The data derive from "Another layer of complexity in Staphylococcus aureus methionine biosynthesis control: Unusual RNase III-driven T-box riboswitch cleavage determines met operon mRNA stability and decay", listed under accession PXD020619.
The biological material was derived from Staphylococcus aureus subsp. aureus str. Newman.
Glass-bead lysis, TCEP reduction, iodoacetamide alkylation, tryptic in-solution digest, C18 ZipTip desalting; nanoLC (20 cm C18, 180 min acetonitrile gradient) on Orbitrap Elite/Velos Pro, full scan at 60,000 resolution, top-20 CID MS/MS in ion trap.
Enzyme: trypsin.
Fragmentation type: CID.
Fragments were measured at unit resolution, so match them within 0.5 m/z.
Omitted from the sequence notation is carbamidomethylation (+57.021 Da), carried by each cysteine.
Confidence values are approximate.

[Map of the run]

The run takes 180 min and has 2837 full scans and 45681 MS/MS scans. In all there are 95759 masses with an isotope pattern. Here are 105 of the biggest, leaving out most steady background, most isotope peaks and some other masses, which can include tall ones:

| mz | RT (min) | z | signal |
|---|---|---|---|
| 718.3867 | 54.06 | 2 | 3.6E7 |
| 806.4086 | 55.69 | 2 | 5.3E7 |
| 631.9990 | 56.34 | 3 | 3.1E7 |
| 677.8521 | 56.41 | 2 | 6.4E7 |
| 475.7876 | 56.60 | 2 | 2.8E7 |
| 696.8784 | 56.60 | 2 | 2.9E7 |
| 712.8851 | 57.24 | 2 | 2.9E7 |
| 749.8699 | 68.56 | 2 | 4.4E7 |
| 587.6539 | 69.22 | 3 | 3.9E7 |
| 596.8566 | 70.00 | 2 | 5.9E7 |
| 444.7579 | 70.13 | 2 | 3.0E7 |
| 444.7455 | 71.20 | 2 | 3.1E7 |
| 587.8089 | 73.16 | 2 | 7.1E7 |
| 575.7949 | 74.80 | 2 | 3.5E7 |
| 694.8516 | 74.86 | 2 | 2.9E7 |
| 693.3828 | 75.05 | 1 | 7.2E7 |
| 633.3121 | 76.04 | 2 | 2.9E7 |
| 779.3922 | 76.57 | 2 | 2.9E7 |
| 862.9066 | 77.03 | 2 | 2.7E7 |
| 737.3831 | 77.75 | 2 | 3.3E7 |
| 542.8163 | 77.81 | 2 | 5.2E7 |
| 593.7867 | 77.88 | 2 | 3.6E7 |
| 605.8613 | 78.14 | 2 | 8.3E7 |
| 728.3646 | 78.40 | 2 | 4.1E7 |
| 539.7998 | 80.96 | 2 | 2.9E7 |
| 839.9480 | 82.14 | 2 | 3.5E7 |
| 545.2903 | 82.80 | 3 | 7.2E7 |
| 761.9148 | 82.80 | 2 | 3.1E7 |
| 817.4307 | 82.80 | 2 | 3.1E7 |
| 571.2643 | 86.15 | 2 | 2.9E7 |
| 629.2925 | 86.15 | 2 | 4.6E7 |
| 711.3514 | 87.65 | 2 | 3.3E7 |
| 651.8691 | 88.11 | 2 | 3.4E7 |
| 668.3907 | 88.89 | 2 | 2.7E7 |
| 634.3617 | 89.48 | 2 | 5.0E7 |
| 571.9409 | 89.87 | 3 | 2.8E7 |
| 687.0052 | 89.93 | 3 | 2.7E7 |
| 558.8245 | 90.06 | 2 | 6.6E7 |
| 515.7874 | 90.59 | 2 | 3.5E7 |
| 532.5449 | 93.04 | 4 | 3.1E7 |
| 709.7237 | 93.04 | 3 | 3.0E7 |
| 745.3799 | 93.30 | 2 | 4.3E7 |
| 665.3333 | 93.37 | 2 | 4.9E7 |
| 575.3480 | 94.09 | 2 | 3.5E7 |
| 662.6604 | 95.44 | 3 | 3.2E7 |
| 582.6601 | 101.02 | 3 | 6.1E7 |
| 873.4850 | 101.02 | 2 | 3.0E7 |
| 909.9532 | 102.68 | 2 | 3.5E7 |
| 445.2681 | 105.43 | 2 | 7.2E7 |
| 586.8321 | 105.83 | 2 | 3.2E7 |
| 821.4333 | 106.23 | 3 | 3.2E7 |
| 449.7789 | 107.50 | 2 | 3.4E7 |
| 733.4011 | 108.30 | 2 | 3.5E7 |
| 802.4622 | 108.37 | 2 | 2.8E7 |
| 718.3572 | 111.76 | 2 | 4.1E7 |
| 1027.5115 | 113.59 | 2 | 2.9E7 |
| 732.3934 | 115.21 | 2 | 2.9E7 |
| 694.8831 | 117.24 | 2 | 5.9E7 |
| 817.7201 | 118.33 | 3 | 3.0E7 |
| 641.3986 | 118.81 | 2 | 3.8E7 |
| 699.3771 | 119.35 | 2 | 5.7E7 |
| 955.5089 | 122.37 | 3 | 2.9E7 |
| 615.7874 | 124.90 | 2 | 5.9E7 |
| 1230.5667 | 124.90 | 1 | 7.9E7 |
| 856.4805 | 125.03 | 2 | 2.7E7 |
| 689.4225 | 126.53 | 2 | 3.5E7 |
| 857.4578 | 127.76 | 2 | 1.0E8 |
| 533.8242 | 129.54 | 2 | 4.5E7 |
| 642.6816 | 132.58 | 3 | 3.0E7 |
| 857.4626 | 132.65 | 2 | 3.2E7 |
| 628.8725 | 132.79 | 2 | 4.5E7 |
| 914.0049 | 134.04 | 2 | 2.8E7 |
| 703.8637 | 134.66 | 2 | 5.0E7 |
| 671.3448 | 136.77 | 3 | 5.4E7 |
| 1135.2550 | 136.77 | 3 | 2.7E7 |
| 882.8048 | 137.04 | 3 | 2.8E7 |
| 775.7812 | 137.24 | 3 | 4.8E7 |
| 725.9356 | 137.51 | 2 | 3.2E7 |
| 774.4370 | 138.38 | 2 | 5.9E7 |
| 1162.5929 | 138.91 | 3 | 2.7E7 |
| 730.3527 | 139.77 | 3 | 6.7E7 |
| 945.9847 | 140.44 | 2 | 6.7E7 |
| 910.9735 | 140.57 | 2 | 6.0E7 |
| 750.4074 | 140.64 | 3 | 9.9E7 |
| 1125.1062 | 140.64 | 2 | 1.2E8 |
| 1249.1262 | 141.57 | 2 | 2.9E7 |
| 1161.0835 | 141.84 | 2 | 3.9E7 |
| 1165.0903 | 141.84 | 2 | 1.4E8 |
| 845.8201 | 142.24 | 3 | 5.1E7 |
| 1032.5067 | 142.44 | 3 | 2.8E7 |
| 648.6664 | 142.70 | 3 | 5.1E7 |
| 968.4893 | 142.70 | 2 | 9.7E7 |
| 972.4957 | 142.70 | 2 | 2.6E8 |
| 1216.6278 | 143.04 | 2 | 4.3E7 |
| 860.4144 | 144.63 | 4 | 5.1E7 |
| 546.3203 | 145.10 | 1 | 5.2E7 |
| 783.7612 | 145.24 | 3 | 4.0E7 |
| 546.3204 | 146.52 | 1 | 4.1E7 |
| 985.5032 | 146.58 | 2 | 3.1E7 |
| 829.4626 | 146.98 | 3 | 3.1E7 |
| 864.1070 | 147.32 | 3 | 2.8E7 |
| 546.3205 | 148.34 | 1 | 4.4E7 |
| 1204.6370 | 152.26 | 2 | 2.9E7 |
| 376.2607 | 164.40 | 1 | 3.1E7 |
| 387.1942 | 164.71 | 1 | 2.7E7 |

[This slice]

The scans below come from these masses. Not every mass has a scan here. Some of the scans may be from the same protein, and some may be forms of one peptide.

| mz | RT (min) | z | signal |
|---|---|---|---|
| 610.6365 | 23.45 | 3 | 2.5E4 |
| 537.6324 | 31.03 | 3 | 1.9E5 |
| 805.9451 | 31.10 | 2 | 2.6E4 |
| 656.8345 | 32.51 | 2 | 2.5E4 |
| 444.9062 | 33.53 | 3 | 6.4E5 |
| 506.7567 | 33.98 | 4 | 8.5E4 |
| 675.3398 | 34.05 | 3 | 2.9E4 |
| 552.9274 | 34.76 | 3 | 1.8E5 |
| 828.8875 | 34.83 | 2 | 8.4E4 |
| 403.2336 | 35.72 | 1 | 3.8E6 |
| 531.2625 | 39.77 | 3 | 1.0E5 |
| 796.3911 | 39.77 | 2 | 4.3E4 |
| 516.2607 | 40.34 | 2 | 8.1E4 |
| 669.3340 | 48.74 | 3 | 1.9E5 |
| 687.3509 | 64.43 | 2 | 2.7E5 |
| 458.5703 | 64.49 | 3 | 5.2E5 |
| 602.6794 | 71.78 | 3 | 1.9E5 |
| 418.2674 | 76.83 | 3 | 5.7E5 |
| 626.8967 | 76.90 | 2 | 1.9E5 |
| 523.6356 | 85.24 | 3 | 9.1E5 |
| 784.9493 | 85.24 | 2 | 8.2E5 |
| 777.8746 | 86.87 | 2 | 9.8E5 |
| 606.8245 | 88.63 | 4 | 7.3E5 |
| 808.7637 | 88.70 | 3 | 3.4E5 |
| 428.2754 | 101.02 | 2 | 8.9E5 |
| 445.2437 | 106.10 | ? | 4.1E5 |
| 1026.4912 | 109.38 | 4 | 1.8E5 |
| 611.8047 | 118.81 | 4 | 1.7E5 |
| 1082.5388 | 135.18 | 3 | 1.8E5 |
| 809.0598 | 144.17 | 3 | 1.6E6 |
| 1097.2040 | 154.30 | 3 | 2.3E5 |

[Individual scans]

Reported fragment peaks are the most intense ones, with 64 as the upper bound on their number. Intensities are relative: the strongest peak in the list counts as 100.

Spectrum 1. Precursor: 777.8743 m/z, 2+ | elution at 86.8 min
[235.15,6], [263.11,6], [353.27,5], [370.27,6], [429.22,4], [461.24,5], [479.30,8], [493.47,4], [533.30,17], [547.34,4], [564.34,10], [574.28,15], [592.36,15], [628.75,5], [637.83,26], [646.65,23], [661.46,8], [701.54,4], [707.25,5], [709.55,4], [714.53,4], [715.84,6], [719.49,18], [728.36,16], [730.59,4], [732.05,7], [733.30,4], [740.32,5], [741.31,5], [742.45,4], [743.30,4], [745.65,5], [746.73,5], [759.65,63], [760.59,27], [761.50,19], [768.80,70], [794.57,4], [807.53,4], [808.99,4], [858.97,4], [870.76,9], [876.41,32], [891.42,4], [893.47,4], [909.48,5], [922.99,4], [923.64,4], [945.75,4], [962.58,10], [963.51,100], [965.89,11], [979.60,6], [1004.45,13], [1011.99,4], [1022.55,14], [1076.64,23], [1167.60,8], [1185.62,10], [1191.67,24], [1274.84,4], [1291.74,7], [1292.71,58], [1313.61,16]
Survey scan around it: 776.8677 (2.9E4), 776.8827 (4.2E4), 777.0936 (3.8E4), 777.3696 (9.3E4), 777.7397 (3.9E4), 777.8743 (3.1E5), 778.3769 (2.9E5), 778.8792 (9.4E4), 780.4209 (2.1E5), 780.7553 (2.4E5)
Peak annotations:
ion	m/z
y3 +QSK[Label:13C(6)15N(2)]	370.27
y4 +Y	533.30
y6 +DL	761.50
y7 +D	876.41
y8 +S	963.51
y9 +L	1076.64
y10 +D	1191.67
y11 +T	1292.71
y12^2+ +Y	728.36
b2 +VY	263.11
b4 +TD	479.30
b5 +L	592.36
b7 +SD	794.57
b8 +D	909.48
b9 +L	1022.55
b10 +Y	1185.62
b11 +Q	1313.61
y3-NH3	353.27
y11-H2O^2+	637.83
y12-H2O^2+	719.49
b4-H2O	461.24
b5-H2O	574.28
b6-H2O	661.46
b8-H2O	891.42
b9-H2O	1004.45
b10-H2O	1167.60
a2	235.15
a5	564.34
prec-H2O^2+	768.80
Peptide call: VYTDLSDDLYQSK[Label:13C(6)15N(2)]
Confidence: 99%

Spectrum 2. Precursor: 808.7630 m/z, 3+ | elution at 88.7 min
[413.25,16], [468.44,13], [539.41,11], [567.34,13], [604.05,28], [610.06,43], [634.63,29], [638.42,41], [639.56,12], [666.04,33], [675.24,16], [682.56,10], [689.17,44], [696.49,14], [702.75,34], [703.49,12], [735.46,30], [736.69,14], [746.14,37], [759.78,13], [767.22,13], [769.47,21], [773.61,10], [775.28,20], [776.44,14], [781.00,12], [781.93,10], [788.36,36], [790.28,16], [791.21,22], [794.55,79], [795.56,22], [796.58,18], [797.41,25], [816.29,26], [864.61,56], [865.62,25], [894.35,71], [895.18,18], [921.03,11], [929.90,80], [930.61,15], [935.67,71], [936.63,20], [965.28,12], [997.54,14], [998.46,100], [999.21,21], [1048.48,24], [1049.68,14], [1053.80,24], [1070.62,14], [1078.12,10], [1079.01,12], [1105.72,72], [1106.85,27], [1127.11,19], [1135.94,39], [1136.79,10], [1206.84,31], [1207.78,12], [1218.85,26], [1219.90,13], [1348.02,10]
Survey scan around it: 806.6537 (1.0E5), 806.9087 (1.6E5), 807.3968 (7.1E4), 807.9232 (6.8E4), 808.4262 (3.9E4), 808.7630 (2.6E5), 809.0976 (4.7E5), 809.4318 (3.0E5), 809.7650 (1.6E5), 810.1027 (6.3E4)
Peak annotations:
ion	m/z
y5	634.63
y6 +T	735.46
y7 +E	864.61
y8 +A	935.67
y8^2+	468.44
y10 +GL	1105.72
y11 +I	1218.85
y11^2+	610.06
y12 +E	1348.02
y14^2+ +PW	816.29
y16^2+ +GV	894.35
y17^2+ +A	929.90
y18^2+ +H	998.46
b5	567.34
b6 +A	638.42
b8 +GV	794.55
b11 +PWE	1206.84
b11^2+	604.05
b13^2+ +IG	689.17
b15^2+ +LA	781.00
b21^2+	1135.94
b10^2+ or a5	539.41
b6 isotope	639.56
b8 isotope	795.56
y8 isotope	936.63
y10 isotope	1106.85
b11 isotope	1207.78
y11 isotope	1219.90
Peptide call: TSIQHAGVPWEIGLAETHQTLK[Label:13C(6)15N(2)]
Confidence: 99%

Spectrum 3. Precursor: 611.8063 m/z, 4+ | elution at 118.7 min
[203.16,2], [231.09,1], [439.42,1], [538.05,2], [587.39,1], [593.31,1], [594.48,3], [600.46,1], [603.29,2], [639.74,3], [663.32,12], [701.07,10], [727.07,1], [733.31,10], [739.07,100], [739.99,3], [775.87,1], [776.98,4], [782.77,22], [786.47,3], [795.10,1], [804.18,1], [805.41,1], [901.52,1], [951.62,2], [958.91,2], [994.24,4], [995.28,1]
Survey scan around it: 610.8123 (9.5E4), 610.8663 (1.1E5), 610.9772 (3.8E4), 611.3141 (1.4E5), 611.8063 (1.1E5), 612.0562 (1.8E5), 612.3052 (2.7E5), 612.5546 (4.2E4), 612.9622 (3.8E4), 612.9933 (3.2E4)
Peak annotations:
ion	m/z
y8^2+	538.05
y16^2+	994.24
y16^3+	663.32
y17^3+ +L	701.07
y18^3+ +N	739.07
y12^2+ or y19^3+	782.77
Peptide call: VMNLANTHLFNDDHYFIFPK[Label:13C(6)15N(2)]
Confidence: 85%

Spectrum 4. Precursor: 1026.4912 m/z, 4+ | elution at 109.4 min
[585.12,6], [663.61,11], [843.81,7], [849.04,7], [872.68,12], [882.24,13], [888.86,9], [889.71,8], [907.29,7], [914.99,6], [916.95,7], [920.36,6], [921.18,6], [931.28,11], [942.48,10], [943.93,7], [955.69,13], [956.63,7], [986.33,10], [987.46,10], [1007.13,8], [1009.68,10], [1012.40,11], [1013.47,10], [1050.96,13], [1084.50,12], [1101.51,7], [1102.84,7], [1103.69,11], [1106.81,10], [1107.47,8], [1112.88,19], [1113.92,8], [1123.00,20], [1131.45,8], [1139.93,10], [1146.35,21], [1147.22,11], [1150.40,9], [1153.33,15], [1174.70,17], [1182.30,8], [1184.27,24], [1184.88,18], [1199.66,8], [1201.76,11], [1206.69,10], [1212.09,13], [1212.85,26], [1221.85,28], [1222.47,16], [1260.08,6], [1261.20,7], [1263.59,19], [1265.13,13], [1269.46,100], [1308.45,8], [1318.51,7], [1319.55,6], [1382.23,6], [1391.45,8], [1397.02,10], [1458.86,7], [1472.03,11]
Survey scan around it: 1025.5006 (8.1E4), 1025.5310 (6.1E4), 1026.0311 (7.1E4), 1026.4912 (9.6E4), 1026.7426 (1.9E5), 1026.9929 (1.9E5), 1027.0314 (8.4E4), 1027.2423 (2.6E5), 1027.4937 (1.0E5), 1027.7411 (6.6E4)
Peak annotations:
ion	m/z
y8	955.69
y10 +MD	1201.76
y21^2+	1153.33
y23^2+ +TI	1260.08
y34^3+	1212.09
b5	585.12
b12^2+	663.61
b22^2+	1123.00
y8 isotope	956.63
Peptide call: YK[Label:13C(6)15N(2)]GIDAIGQAYHSGDTITGSTVHYVDSGMDTGEIIEQR[Label:13C(6)15N(4)]
Confidence: 75%

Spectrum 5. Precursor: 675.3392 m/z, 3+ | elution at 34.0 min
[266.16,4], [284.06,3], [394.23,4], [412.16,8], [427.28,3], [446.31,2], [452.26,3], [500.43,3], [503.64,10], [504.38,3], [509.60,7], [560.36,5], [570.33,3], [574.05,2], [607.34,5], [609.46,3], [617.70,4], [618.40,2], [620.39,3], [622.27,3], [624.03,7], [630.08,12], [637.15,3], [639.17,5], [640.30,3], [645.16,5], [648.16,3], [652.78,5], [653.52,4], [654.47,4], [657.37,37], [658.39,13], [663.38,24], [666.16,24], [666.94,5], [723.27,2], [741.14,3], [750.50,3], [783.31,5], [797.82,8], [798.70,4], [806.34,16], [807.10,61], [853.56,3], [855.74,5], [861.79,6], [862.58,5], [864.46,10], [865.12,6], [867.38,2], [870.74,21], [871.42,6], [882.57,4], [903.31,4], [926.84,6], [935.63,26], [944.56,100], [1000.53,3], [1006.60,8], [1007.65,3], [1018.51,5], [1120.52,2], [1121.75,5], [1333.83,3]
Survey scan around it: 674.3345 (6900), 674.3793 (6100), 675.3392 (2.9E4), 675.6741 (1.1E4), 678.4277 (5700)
Peak annotations:
ion	m/z
y2 +EK[Label:13C(6)15N(2)]	284.06
y6	783.31
y8 +SK[Label:13C(6)15N(2)]	1006.60
y8^2+	503.64
y9 +D	1121.75
y11 +PD	1333.83
y13^2+ +IR[Label:13C(6)15N(4)]	807.10
y14^2+ +D	864.46
y15^2+ +C	944.56
y15^3+	630.08
b3 +K[Label:13C(6)15N(2)]CD	412.16
b8	1018.51
b13^2+	806.34
b14^2+ +E	870.74
y2-H2O	266.16
b3-H2O	394.23
b8-H2O	1000.53
a5	663.38
b15^2+ or y15-H2O^2+	935.63
y8 isotope	1007.65
Peptide call: K[Label:13C(6)15N(2)]CDIR[Label:13C(6)15N(4)]PDDSK[Label:13C(6)15N(2)]EQLEEK[Label:13C(6)15N(2)]
Confidence: 99%

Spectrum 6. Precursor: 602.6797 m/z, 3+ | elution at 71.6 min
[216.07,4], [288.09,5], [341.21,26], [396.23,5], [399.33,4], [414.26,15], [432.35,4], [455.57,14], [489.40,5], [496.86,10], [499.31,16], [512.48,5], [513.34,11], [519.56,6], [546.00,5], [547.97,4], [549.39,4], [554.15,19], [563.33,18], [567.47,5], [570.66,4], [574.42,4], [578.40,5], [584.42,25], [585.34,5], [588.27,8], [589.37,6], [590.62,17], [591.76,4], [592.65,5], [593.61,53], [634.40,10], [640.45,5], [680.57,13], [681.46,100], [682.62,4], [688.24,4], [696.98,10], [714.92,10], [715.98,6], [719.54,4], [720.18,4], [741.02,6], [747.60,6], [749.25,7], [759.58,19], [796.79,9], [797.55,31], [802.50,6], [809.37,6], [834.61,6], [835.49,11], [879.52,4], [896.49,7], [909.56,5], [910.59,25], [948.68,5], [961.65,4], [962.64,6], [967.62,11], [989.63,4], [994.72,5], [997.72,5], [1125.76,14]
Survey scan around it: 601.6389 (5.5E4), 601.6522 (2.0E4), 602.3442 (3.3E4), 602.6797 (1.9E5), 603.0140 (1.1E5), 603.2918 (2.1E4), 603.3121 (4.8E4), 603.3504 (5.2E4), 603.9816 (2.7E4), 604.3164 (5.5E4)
Peak annotations:
ion	m/z
y3 +TQR[Label:13C(6)15N(4)]	414.26
y4 +V	513.34
y5 +A	584.42
y6 +P	681.46
y6^2+	341.21
y8 +SQ	896.49
y15^2+	835.49
b7	797.55
b7^2+	399.33
b8 +I	910.59
b9 +S	997.72
b9^2+	499.31
b10 +Q	1125.76
b10^2+	563.33
b13^2+ +PAV	696.98
b14^2+ +T	747.60
y3-H2O	396.23
y8-NH3	879.52
b6 or y11-H2O^2+	634.40
y5 isotope	585.34
y6 isotope	682.62
Peptide call: K[Label:13C(6)15N(2)]AAEILYISQPAVTQR[Label:13C(6)15N(4)]
Confidence: 99%

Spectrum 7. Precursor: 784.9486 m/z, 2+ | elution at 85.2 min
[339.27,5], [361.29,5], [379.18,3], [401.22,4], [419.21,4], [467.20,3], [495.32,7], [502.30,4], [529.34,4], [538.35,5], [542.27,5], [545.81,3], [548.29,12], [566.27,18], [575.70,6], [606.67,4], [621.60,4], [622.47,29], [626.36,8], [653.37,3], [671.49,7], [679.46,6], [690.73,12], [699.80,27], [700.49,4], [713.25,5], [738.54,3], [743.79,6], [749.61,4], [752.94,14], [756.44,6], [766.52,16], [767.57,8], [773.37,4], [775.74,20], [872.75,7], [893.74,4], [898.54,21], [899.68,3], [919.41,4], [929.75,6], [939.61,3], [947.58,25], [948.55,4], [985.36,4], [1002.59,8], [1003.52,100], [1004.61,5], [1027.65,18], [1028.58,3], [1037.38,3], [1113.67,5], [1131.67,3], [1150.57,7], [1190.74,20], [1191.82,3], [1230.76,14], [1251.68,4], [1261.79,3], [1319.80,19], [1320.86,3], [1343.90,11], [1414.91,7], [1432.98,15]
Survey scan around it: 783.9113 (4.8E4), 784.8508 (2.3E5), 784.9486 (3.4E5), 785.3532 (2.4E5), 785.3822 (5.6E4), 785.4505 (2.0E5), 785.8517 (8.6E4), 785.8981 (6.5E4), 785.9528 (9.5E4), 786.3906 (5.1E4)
Peak annotations:
ion	m/z
y3 +IAK[Label:13C(6)15N(2)]	339.27
y6 +PSV	622.47
y8 +LY	898.54
y9 +E	1027.65
y10 +Y	1190.74
y11 +E	1319.80
y12 +L	1432.98
b4	542.27
b5 +E	671.49
b7 +LY	947.58
b9 +PS	1131.67
b10 +V	1230.76
b11 +I	1343.90
b3-H2O	361.29
b5-H2O	653.37
b6-H2O	766.52
b9-H2O	1113.67
y8 isotope	899.68
b7 isotope	948.55
y9 isotope	1028.58
y10 isotope	1191.82
y11 isotope	1320.86
Peptide call: K[Label:13C(6)15N(2)]LEYELYPSVIAK[Label:13C(6)15N(2)]
Confidence: 99%

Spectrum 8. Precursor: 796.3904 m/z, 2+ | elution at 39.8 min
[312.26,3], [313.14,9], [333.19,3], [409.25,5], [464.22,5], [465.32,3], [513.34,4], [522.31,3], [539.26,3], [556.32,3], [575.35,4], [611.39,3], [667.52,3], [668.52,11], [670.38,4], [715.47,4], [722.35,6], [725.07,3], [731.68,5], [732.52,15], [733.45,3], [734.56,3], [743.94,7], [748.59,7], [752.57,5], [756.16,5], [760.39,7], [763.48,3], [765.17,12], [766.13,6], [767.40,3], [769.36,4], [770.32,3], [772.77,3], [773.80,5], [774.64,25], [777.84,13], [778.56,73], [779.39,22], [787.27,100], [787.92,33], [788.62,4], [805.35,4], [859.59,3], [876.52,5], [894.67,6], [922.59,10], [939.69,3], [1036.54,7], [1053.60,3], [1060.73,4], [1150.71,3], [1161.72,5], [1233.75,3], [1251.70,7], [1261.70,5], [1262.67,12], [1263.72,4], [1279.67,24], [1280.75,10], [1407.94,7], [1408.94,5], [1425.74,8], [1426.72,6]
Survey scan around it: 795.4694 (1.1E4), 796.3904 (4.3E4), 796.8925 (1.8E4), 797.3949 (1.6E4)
Peak annotations:
ion	m/z
y4	556.32
y5 +N	670.38
y6 +V	769.36
y10	1161.72
y11 +T	1262.67
y12 +Y	1425.74
b5	575.35
b6 +F	722.35
b8 +TV	922.59
b9 +N	1036.54
b10 +N	1150.71
b11 +E	1279.67
y4-NH3	539.26
b2-H2O	312.26
b11-H2O	1261.70
a11	1251.70
b2-NH3 or y2	313.14
prec-H2O^2+	787.27
y11 isotope	1263.72
b11 isotope	1280.75
y12 isotope	1426.72
Peptide call: R[Label:13C(6)15N(4)]YTGSFTVNNEQR[Label:13C(6)15N(4)]
Confidence: 99%

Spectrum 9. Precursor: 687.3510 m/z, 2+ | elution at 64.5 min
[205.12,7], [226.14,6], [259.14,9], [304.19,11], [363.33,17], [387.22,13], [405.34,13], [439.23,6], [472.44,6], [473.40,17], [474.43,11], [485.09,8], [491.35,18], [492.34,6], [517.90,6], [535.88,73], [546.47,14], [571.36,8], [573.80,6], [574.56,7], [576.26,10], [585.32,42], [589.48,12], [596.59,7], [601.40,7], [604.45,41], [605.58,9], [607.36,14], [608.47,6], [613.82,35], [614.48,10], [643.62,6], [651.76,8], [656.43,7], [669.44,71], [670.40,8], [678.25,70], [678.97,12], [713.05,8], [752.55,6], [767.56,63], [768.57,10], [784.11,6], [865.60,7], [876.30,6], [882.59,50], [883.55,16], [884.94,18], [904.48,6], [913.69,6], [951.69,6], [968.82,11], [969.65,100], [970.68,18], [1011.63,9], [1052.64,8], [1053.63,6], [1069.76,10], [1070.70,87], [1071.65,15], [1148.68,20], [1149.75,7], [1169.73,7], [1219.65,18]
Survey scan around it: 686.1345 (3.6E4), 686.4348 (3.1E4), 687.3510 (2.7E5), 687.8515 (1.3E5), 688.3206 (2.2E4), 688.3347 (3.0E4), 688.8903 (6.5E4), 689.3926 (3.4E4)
Peak annotations:
ion	m/z
y2 +AK[Label:13C(6)15N(2)]	226.14
y3 +H	363.33
y4 +Q	491.35
y5 +L	604.45
y6 +Y	767.56
y7 +D	882.59
y8 +S	969.65
y9 +T	1070.70
y9^2+	535.88
y10 +V	1169.73
y10^2+	585.32
y11^2+ +G	613.82
b2 +FG	205.12
b3 +V	304.19
b4 +T	405.34
b5 +S	492.34
b6 +D	607.36
b8 +YL	883.55
b9 +Q	1011.63
b10 +H	1148.68
b11 +A	1219.65
y4-H2O	473.40
y8-H2O	951.69
y9-H2O	1052.64
b4-H2O	387.22
b6-H2O	589.48
b7-H2O	752.55
prec-H2O^2+	678.25
y5 isotope	605.58
b6 isotope	608.47
y6 isotope	768.57
y8 isotope	970.68
y9 isotope	1071.65
b10 isotope	1149.75
Peptide call: FGVTSDYLQHAK[Label:13C(6)15N(2)]
Confidence: 99%

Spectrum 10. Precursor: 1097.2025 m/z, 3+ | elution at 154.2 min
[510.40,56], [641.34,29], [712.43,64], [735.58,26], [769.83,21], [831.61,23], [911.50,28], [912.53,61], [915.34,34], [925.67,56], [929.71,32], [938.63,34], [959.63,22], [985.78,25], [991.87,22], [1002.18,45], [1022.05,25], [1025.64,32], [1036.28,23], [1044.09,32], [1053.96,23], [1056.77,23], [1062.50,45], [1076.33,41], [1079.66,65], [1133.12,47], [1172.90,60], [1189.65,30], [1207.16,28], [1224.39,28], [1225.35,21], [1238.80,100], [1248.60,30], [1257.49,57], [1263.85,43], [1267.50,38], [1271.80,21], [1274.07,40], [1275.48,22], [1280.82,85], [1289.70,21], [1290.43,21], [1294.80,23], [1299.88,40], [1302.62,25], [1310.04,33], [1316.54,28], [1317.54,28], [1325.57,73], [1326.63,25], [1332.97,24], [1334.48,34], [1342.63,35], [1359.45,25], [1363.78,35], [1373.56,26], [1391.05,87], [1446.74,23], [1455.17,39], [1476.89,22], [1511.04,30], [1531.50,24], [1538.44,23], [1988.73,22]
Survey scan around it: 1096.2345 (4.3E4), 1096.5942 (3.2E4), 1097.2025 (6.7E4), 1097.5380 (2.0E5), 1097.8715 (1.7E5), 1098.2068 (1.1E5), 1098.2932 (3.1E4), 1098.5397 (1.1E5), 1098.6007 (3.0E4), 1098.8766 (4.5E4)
Peak annotations:
ion	m/z
y4	510.40
y5 +M	641.34
y6 +A	712.43
y8 +SL	912.53
y9 +L	1025.64
y22^2+	1172.90
y24^2+ +ED	1294.80
b7	831.61
b13	1363.78
b14 +I	1476.89
b18^2+	938.63
b21^2+ +LEF	1133.12
b22^2+ +L	1189.65
b24^2+ +SL	1289.70
b25^2+ +A	1325.57
b26^2+ +M	1391.05
b27^2+ +E	1455.17
b18-H2O^2+	929.71
b23-H2O^2+	1224.39
b24-H2O^2+	1280.82
b25-H2O^2+	1316.54
Peptide call: VFQIVDEDGSDSAIVDNALEFLSLAMEPEK[Label:13C(6)15N(2)]
Confidence: 90%

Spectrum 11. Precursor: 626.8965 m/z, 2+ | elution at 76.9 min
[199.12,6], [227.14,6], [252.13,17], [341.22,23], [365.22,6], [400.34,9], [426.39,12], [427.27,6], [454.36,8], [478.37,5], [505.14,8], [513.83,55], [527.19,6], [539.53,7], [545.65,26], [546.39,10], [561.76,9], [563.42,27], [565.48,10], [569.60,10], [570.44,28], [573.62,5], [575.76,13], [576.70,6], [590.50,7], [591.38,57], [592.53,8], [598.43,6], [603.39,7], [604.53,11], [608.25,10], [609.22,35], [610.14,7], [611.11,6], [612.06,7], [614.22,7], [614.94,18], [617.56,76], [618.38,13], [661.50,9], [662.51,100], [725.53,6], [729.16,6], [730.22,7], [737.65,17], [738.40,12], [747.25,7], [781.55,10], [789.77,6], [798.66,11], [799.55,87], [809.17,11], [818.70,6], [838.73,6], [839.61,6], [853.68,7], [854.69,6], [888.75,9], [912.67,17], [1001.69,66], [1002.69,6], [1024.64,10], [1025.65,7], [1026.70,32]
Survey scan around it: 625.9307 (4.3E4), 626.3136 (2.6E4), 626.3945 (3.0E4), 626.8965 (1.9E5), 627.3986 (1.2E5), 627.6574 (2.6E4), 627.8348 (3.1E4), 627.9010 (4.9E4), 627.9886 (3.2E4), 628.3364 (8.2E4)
Peak annotations:
ion	m/z
y2 +PK[Label:13C(6)15N(2)]	252.13
y3 +L	365.22
y4 +L	478.37
y5 +S	565.48
y6 +P	662.51
y7 +H	799.55
y7^2+	400.34
y8 +I	912.67
y9 +N	1026.70
y9^2+	513.83
y10^2+ +L	570.44
b2 +IL	227.14
b3 +N	341.22
b4 +I	454.36
b5 +H	591.38
b9	1001.69
y7-H2O	781.55
a4	426.39
a5	563.42
prec-H2O^2+	617.56
b5 isotope	592.53
b9 isotope	1002.69
Peptide call: ILNIHPSLLPK[Label:13C(6)15N(2)]
Confidence: 99%

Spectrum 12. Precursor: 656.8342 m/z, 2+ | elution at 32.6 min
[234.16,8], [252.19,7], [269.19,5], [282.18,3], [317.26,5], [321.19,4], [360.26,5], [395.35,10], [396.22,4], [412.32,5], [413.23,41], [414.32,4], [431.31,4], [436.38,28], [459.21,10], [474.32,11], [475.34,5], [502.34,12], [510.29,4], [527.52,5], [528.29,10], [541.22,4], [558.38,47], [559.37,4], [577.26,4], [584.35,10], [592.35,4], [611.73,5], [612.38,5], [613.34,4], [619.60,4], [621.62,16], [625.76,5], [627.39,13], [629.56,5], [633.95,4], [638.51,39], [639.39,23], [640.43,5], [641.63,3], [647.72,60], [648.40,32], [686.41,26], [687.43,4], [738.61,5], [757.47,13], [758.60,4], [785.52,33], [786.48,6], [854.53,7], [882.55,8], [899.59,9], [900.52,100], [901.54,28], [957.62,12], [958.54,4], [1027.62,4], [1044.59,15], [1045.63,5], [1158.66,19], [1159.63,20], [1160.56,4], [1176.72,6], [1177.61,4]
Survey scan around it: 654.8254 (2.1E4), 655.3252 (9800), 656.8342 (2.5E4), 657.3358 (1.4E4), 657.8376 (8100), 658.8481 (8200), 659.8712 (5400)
Peak annotations:
ion	m/z
y2 +NK[Label:13C(6)15N(2)]	269.19
y4 +GS	413.23
y5 +D	528.29
y6 +V	627.39
y8 +VQ	854.53
b3 +R[Label:13C(6)15N(4)]YE	459.21
b4 +V	558.38
b5 +Q	686.41
b6 +V	785.52
b7 +D	900.52
b8 +G	957.62
b9 +S	1044.59
b10 +N	1158.66
y2-NH3	252.19
y4-H2O	395.35
y5-H2O	510.29
b7-H2O	882.55
b9-NH3	1027.62
a3	431.31
a6	757.47
prec-H2O^2+	647.72
y4 isotope	414.32
b4 isotope	559.37
b5 isotope	687.43
b6 isotope	786.48
b7 isotope	901.54
b8 isotope	958.54
b9 isotope	1045.63
Peptide call: R[Label:13C(6)15N(4)]YEVQVDGSNK[Label:13C(6)15N(2)]
Confidence: 99%

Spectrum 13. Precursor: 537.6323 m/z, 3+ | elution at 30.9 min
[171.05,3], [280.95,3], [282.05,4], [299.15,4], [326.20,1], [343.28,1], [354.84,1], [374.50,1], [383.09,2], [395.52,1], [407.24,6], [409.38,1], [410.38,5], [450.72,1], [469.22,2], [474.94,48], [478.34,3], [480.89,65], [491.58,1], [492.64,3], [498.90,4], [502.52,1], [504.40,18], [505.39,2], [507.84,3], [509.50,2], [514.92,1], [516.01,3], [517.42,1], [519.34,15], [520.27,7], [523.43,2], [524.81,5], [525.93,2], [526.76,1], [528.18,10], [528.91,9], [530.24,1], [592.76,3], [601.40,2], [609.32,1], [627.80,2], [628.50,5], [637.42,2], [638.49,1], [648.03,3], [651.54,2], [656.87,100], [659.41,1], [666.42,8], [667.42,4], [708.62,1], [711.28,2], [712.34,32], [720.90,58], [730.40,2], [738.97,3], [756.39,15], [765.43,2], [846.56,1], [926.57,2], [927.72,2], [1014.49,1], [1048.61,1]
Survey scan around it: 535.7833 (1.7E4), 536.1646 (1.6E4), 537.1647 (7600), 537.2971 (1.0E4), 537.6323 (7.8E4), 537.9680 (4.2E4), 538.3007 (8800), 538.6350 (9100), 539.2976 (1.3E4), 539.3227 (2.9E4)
Peak annotations:
ion	m/z
y4	410.38
y5 +L	523.43
y8 +GGQ	765.43
y8^2+	383.09
y11^2+ +PGE	524.81
y13^2+ +AK[Label:13C(6)15N(2)]	628.50
y14^2+ +G	656.87
y15^2+ +Q	720.90
y16^2+ +A	756.39
b2 +VA	171.05
b3 +Q	299.15
b11^2+	480.89
y14-H2O^2+	648.03
y15-H2O^2+ or y15-NH3^2+	712.34
Peptide call: VAQGAK[Label:13C(6)15N(2)]PGEGGQLPGTK[Label:13C(6)15N(2)]
Confidence: 99%

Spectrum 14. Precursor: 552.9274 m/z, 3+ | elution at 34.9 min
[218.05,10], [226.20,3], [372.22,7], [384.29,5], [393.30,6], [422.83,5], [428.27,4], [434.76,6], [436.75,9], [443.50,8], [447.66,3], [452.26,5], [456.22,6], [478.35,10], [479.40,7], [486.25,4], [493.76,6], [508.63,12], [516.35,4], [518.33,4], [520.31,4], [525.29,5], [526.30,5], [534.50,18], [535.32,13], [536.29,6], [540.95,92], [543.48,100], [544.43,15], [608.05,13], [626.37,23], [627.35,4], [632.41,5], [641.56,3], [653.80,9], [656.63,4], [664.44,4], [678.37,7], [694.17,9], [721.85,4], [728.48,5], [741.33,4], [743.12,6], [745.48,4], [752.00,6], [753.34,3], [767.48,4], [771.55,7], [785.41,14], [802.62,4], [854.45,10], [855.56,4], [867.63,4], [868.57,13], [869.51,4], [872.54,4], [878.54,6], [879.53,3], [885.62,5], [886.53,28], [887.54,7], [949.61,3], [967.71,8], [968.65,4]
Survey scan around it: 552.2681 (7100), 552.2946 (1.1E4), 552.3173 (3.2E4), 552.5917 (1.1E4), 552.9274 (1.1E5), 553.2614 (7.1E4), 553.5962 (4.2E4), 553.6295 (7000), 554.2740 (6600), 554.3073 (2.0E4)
Peak annotations:
ion	m/z
y6	728.48
y7 +G	785.41
y7^2+	393.30
y8 +T	886.53
b7	872.54
b7^2+	436.75
b13^2+	752.00
y8-H2O	868.57
b7-H2O	854.45
b7-H2O isotope	855.56
y8-H2O isotope	869.51
y8 isotope	887.54
Peptide call: DK[Label:13C(6)15N(2)]INEYTGSNNEEK[Label:13C(6)15N(2)]
Confidence: 99%

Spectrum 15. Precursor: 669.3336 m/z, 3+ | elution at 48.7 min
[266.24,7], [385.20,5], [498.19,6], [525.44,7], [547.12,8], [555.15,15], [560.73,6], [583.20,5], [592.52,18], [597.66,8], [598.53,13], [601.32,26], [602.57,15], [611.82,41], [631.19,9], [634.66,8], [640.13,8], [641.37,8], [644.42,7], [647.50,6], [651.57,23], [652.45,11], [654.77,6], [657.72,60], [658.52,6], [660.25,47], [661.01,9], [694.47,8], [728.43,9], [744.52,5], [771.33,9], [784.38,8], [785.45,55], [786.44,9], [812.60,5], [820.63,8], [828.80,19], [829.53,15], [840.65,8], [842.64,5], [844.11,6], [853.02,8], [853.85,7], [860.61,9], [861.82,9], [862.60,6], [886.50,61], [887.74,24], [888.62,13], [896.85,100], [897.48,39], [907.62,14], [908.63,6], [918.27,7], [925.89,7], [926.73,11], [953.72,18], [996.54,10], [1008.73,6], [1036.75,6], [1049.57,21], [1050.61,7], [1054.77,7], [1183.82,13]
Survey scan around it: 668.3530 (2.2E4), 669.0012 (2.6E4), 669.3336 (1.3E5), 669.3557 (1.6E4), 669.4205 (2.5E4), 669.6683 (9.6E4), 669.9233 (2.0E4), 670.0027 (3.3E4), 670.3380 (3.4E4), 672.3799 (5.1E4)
Relative to scan 14, this peptide measures about 349.22 Da heavier. The peaks in common include that scan's y6, y7 and y8. Moved by the same mass, divided by the ion's charge: scan 14's b7^2+ to 611.82 (b10^2+ here), b13^2+ to 926.73 (b16^2+ here).
Peak annotations:
ion	m/z
y6	728.43
y7 +G	785.45
y8 +T	886.50
y9 +Y	1049.57
y9^2+	525.44
y13^2+	771.33
y15^2+ +K[Label:13C(6)15N(2)]D	896.85
y15^3+	598.53
b5	601.32
b10^2+	611.82
b11^2+ +G	640.13
b16^2+	926.73
y2-H2O	266.24
y12-H2O^2+	694.47
b10-H2O^2+	602.57
b15-H2O^2+	853.02
y7 isotope	786.44
y9 isotope	1050.61
Peptide call: NVK[Label:13C(6)15N(2)]DK[Label:13C(6)15N(2)]INEYTGSNNEEK[Label:13C(6)15N(2)]
Confidence: 99%

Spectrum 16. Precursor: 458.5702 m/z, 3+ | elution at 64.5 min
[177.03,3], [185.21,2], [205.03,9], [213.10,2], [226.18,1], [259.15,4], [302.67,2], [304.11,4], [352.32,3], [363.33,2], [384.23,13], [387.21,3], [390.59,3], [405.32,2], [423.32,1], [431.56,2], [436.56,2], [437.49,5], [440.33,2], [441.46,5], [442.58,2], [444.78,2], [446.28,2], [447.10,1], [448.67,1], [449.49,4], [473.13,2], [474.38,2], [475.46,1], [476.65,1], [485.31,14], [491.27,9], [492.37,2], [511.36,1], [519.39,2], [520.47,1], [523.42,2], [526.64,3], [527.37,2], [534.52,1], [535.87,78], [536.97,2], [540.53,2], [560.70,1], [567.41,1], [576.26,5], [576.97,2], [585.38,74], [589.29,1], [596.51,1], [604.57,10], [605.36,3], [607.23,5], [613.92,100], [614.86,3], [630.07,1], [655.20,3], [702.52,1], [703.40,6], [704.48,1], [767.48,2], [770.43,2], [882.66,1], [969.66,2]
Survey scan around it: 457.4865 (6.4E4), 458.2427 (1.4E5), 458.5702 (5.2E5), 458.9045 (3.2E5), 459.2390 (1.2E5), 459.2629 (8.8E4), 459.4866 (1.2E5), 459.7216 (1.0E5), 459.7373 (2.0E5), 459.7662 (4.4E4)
The same neutral mass as scan 9, at another charge and at about the same time. Recurring here: that scan's b2, b3, b6, y3, y4, y9^2+, y10^2+ and y11^2+.
Peak annotations:
ion	m/z
y3 +HAK[Label:13C(6)15N(2)]	363.33
y4 +Q	491.27
y6^2+ +YL	384.23
y8^2+ +SD	485.31
y9^2+ +T	535.87
y10^2+ +V	585.38
y11^2+ +G	613.92
b2 +FG	205.03
b3 +V	304.11
b6 +TSD	607.23
y10-H2O^2+	576.26
b4-H2O	387.21
a2	177.03
y4 isotope	492.37
Peptide call: FGVTSDYLQHAK[Label:13C(6)15N(2)]
Confidence: 99%

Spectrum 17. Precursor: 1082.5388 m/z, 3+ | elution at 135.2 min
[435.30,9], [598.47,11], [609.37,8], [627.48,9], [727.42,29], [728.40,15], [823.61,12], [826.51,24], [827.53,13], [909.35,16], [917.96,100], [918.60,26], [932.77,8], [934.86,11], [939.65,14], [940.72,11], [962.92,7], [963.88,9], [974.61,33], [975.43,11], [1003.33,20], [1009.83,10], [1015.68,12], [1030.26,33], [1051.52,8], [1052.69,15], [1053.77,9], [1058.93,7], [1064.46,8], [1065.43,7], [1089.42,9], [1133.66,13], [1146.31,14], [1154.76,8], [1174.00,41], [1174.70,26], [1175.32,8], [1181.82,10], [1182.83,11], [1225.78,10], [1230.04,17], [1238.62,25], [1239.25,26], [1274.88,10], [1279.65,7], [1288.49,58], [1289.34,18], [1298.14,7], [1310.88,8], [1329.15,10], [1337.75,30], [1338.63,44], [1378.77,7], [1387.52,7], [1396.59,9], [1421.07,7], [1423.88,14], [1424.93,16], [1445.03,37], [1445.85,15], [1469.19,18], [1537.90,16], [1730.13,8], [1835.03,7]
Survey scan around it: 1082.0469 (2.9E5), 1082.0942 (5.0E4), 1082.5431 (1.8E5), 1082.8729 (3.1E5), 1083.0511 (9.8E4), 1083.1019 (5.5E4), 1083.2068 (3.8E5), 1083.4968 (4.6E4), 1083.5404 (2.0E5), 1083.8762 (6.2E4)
Peak annotations:
ion	m/z
y8	823.61
y13	1274.88
y19^2+	1003.33
y21^2+ +GD	1089.42
y23^2+ +GI	1174.00
y24^2+ +E	1238.62
y25^2+ +V	1288.49
y26^2+ +V	1337.75
y27^2+ +V	1387.52
y28^2+ +D	1445.03
y30^3+ +GV	1015.68
Peptide call: NSGVDVVVEGIGDHGLEYMTGGHVINLGDVGK[Label:13C(6)15N(2)]
Confidence: 90%

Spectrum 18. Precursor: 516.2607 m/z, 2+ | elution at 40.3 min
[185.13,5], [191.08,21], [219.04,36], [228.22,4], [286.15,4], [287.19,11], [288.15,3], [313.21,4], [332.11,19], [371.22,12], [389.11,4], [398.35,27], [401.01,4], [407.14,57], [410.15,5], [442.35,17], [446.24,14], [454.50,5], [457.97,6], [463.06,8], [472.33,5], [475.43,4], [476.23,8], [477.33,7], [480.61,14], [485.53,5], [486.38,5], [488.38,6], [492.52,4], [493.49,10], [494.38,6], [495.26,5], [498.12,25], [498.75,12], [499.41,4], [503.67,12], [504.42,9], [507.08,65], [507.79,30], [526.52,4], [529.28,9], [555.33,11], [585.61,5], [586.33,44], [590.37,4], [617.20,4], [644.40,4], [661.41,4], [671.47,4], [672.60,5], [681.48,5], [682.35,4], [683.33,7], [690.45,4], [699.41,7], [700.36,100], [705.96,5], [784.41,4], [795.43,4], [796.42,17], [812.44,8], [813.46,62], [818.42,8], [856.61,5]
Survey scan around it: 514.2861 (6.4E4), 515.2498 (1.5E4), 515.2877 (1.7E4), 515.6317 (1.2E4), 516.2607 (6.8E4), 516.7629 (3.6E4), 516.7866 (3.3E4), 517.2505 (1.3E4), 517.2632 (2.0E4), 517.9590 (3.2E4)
Peak annotations:
ion	m/z
y1 +R[Label:13C(6)15N(4)]	185.13
y3 +GE	371.22
y4 +A	442.35
y5 +S	529.28
y6 +G	586.33
y7 +N	700.36
y8 +I	813.46
y8^2+	407.14
b2 +AF	219.04
b3 +I	332.11
b4 +N	446.24
b6 +GS	590.37
b7 +A	661.41
y7-NH3	683.33
y8-H2O	795.43
y8-NH3	796.42
y8-H2O^2+	398.35
b7-NH3	644.40
a2	191.08
prec-H2O^2+	507.08
Peptide call: AFINGSAGER[Label:13C(6)15N(4)]
Confidence: 99%

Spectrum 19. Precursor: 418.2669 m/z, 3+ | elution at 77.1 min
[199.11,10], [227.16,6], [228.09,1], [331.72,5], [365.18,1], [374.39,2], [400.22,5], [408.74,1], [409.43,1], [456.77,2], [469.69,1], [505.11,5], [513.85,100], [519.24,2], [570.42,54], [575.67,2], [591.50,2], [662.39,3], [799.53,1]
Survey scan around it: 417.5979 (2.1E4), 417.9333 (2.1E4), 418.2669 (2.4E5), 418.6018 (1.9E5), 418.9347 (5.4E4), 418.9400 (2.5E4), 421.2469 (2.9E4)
Same neutral mass as scan 11, at another charge and at about the same time. Shared peaks include that scan's b2, y6, y7, y7^2+, y9^2+ and y10^2+.
Peak annotations:
ion	m/z
y6	662.39
y6^2+	331.72
y7 +H	799.53
y7^2+	400.22
y8^2+ +I	456.77
y9^2+ +N	513.85
y10^2+ +L	570.42
b2 +IL	227.16
a2	199.11
Peptide call: ILNIHPSLLPK[Label:13C(6)15N(2)]
Confidence: 99%

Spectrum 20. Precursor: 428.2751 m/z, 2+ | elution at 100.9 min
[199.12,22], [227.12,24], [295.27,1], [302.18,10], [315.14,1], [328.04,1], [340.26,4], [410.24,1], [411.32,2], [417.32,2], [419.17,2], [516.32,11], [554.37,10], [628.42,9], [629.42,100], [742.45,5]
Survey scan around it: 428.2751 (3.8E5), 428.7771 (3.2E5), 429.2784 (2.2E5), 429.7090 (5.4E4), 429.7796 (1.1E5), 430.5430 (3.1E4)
Peak annotations:
ion	m/z
y2 +FK[Label:13C(6)15N(2)]	302.18
y3 +D	417.32
y4 +V	516.32
y5 +L	629.42
y6 +L	742.45
b2 +LL	227.12
b3 +L	340.26
b5 +VD	554.37
a2	199.12
prec-H2O^2+	419.17
Peptide call: LLLVDFK[Label:13C(6)15N(2)]
Confidence: 99%

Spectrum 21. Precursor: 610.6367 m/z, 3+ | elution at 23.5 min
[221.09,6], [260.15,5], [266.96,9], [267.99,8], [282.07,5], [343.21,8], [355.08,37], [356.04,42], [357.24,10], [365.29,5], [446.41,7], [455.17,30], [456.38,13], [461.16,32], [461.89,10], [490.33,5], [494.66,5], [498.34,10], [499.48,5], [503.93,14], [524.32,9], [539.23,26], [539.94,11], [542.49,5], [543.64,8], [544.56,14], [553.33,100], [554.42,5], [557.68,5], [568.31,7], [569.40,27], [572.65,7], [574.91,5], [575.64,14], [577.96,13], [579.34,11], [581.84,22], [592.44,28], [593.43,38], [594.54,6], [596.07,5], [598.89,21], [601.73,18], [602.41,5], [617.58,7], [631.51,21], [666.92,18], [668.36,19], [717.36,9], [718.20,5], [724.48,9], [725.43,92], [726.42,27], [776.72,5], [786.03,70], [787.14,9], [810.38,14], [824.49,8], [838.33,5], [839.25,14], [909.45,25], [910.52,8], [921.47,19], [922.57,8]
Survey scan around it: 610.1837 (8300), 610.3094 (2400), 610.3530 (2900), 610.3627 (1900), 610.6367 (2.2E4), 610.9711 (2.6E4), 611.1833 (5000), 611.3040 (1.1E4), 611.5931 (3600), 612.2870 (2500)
Peak annotations:
ion	m/z
y4	498.34
y5 +A	569.40
y6 +V	668.36
y7 +G	725.43
y8 +V	824.49
y9 +P	921.47
y9^2+	461.16
y14^2+	786.03
y14^3+	524.32
y15^3+ +C	577.96
b2 +VC	260.15
b7	909.45
b7^2+	455.17
b8^2+ +P	503.93
b9^2+ +V	553.33
b10^2+ +G	581.84
b11^2+ +V	631.51
b12^2+ +A	666.92
b15^2+ +TQN	838.33
y13^2+ or b13^2+	717.36
y7 isotope	726.42
b7 isotope	910.52
y9 isotope	922.57
Peptide call: VCHK[Label:13C(6)15N(2)]DTCPVGVATQNK[Label:13C(6)15N(2)]
Confidence: 99%

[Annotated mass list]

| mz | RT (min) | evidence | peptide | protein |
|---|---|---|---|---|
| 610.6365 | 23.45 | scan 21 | VCHK[Label:13C(6)15N(2)]DTCPVGVATQNK[Label:13C(6)15N(2)] | gltB |
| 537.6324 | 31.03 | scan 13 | VAQGAK[Label:13C(6)15N(2)]PGEGGQLPGTK[Label:13C(6)15N(2)] | gltB |
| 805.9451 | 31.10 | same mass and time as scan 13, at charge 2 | VAQGAK[Label:13C(6)15N(2)]PGEGGQLPGTK[Label:13C(6)15N(2)] | gltB |
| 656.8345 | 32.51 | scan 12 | R[Label:13C(6)15N(4)]YEVQVDGSNK[Label:13C(6)15N(2)] | gltB |
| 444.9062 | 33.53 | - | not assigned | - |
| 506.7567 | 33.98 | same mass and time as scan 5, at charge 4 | K[Label:13C(6)15N(2)]CDIR[Label:13C(6)15N(4)]PDDSK[Label:13C(6)15N(2)]EQLEEK[Label:13C(6)15N(2)] | purN |
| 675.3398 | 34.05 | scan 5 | K[Label:13C(6)15N(2)]CDIR[Label:13C(6)15N(4)]PDDSK[Label:13C(6)15N(2)]EQLEEK[Label:13C(6)15N(2)] | purN |
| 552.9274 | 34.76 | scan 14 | DK[Label:13C(6)15N(2)]INEYTGSNNEEK[Label:13C(6)15N(2)] | Uncharacterized protein (A0A0H3KGW2) |
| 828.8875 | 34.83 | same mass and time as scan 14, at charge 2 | DK[Label:13C(6)15N(2)]INEYTGSNNEEK[Label:13C(6)15N(2)] | Uncharacterized protein (A0A0H3KGW2) |
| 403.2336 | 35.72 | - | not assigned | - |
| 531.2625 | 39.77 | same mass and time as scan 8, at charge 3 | R[Label:13C(6)15N(4)]YTGSFTVNNEQR[Label:13C(6)15N(4)] | gltB |
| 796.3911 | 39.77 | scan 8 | R[Label:13C(6)15N(4)]YTGSFTVNNEQR[Label:13C(6)15N(4)] | gltB |
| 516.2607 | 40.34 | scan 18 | AFINGSAGER[Label:13C(6)15N(4)] | gltB |
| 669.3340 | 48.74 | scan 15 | NVK[Label:13C(6)15N(2)]DK[Label:13C(6)15N(2)]INEYTGSNNEEK[Label:13C(6)15N(2)] | Uncharacterized protein (A0A0H3KGW2) |
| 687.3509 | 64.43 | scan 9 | FGVTSDYLQHAK[Label:13C(6)15N(2)] | gltB |
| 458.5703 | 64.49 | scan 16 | FGVTSDYLQHAK[Label:13C(6)15N(2)] | gltB |
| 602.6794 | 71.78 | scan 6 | K[Label:13C(6)15N(2)]AAEILYISQPAVTQR[Label:13C(6)15N(4)] | Uncharacterized protein (A0A0H3KEX5) |
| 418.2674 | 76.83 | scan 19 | ILNIHPSLLPK[Label:13C(6)15N(2)] | purN |
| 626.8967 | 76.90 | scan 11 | ILNIHPSLLPK[Label:13C(6)15N(2)] | purN |
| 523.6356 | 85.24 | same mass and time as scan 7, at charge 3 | K[Label:13C(6)15N(2)]LEYELYPSVIAK[Label:13C(6)15N(2)] | purN |
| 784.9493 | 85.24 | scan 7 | K[Label:13C(6)15N(2)]LEYELYPSVIAK[Label:13C(6)15N(2)] | purN |
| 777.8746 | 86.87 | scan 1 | VYTDLSDDLYQSK[Label:13C(6)15N(2)] | gltB |
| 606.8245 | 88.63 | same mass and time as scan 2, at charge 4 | TSIQHAGVPWEIGLAETHQTLK[Label:13C(6)15N(2)] | gltB |
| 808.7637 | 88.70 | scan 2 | TSIQHAGVPWEIGLAETHQTLK[Label:13C(6)15N(2)] | gltB |
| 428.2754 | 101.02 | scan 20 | LLLVDFK[Label:13C(6)15N(2)] | gltB |
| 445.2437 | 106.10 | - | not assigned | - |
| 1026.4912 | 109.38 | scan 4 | YK[Label:13C(6)15N(2)]GIDAIGQAYHSGDTITGSTVHYVDSGMDTGEIIEQR[Label:13C(6)15N(4)] (uncertain) | purN, if the peptide is right |
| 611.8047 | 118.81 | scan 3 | VMNLANTHLFNDDHYFIFPK[Label:13C(6)15N(2)] | Uncharacterized protein (A0A0H3KEX5) |
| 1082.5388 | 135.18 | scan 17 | NSGVDVVVEGIGDHGLEYMTGGHVINLGDVGK[Label:13C(6)15N(2)] | gltB |
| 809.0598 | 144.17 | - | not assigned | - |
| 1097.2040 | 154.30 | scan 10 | VFQIVDEDGSDSAIVDNALEFLSLAMEPEK[Label:13C(6)15N(2)] | gltB |

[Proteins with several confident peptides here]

- Scans 1, 2, 8, 9, 10, 12, 13, 16, 17, 18, 20 and 21: 11 peptides of Glutamate synthase, large subunit (gltB, A0A0H3KEH4). These scans cover residues 203-215, 275-304, 401-407, 890-900, 912-923, 929-945, 1033-1054, 1104-1119, 1225-1237, 1330-1339 and 1344-1375 of its 1499 residues.
- Scans 3 and 6: 2 peptides of Uncharacterized protein (NWMN_0641, A0A0H3KEX5). These scans cover residues 20-35 and 149-168 of its 288 residues.
- Scans 5, 7, 11 and 19: 3 peptides of Phosphoribosylglycinamide formyltransferase (purN, A0A0H3KC25). These scans cover residues 106-116, 155-170 and 173-185 of its 188 residues. Scan 4 may belong here too.
- Scans 14 and 15: 2 peptides of Uncharacterized protein (NWMN_1526, A0A0H3KGW2). These scans cover residues 24-40 of its 48 residues.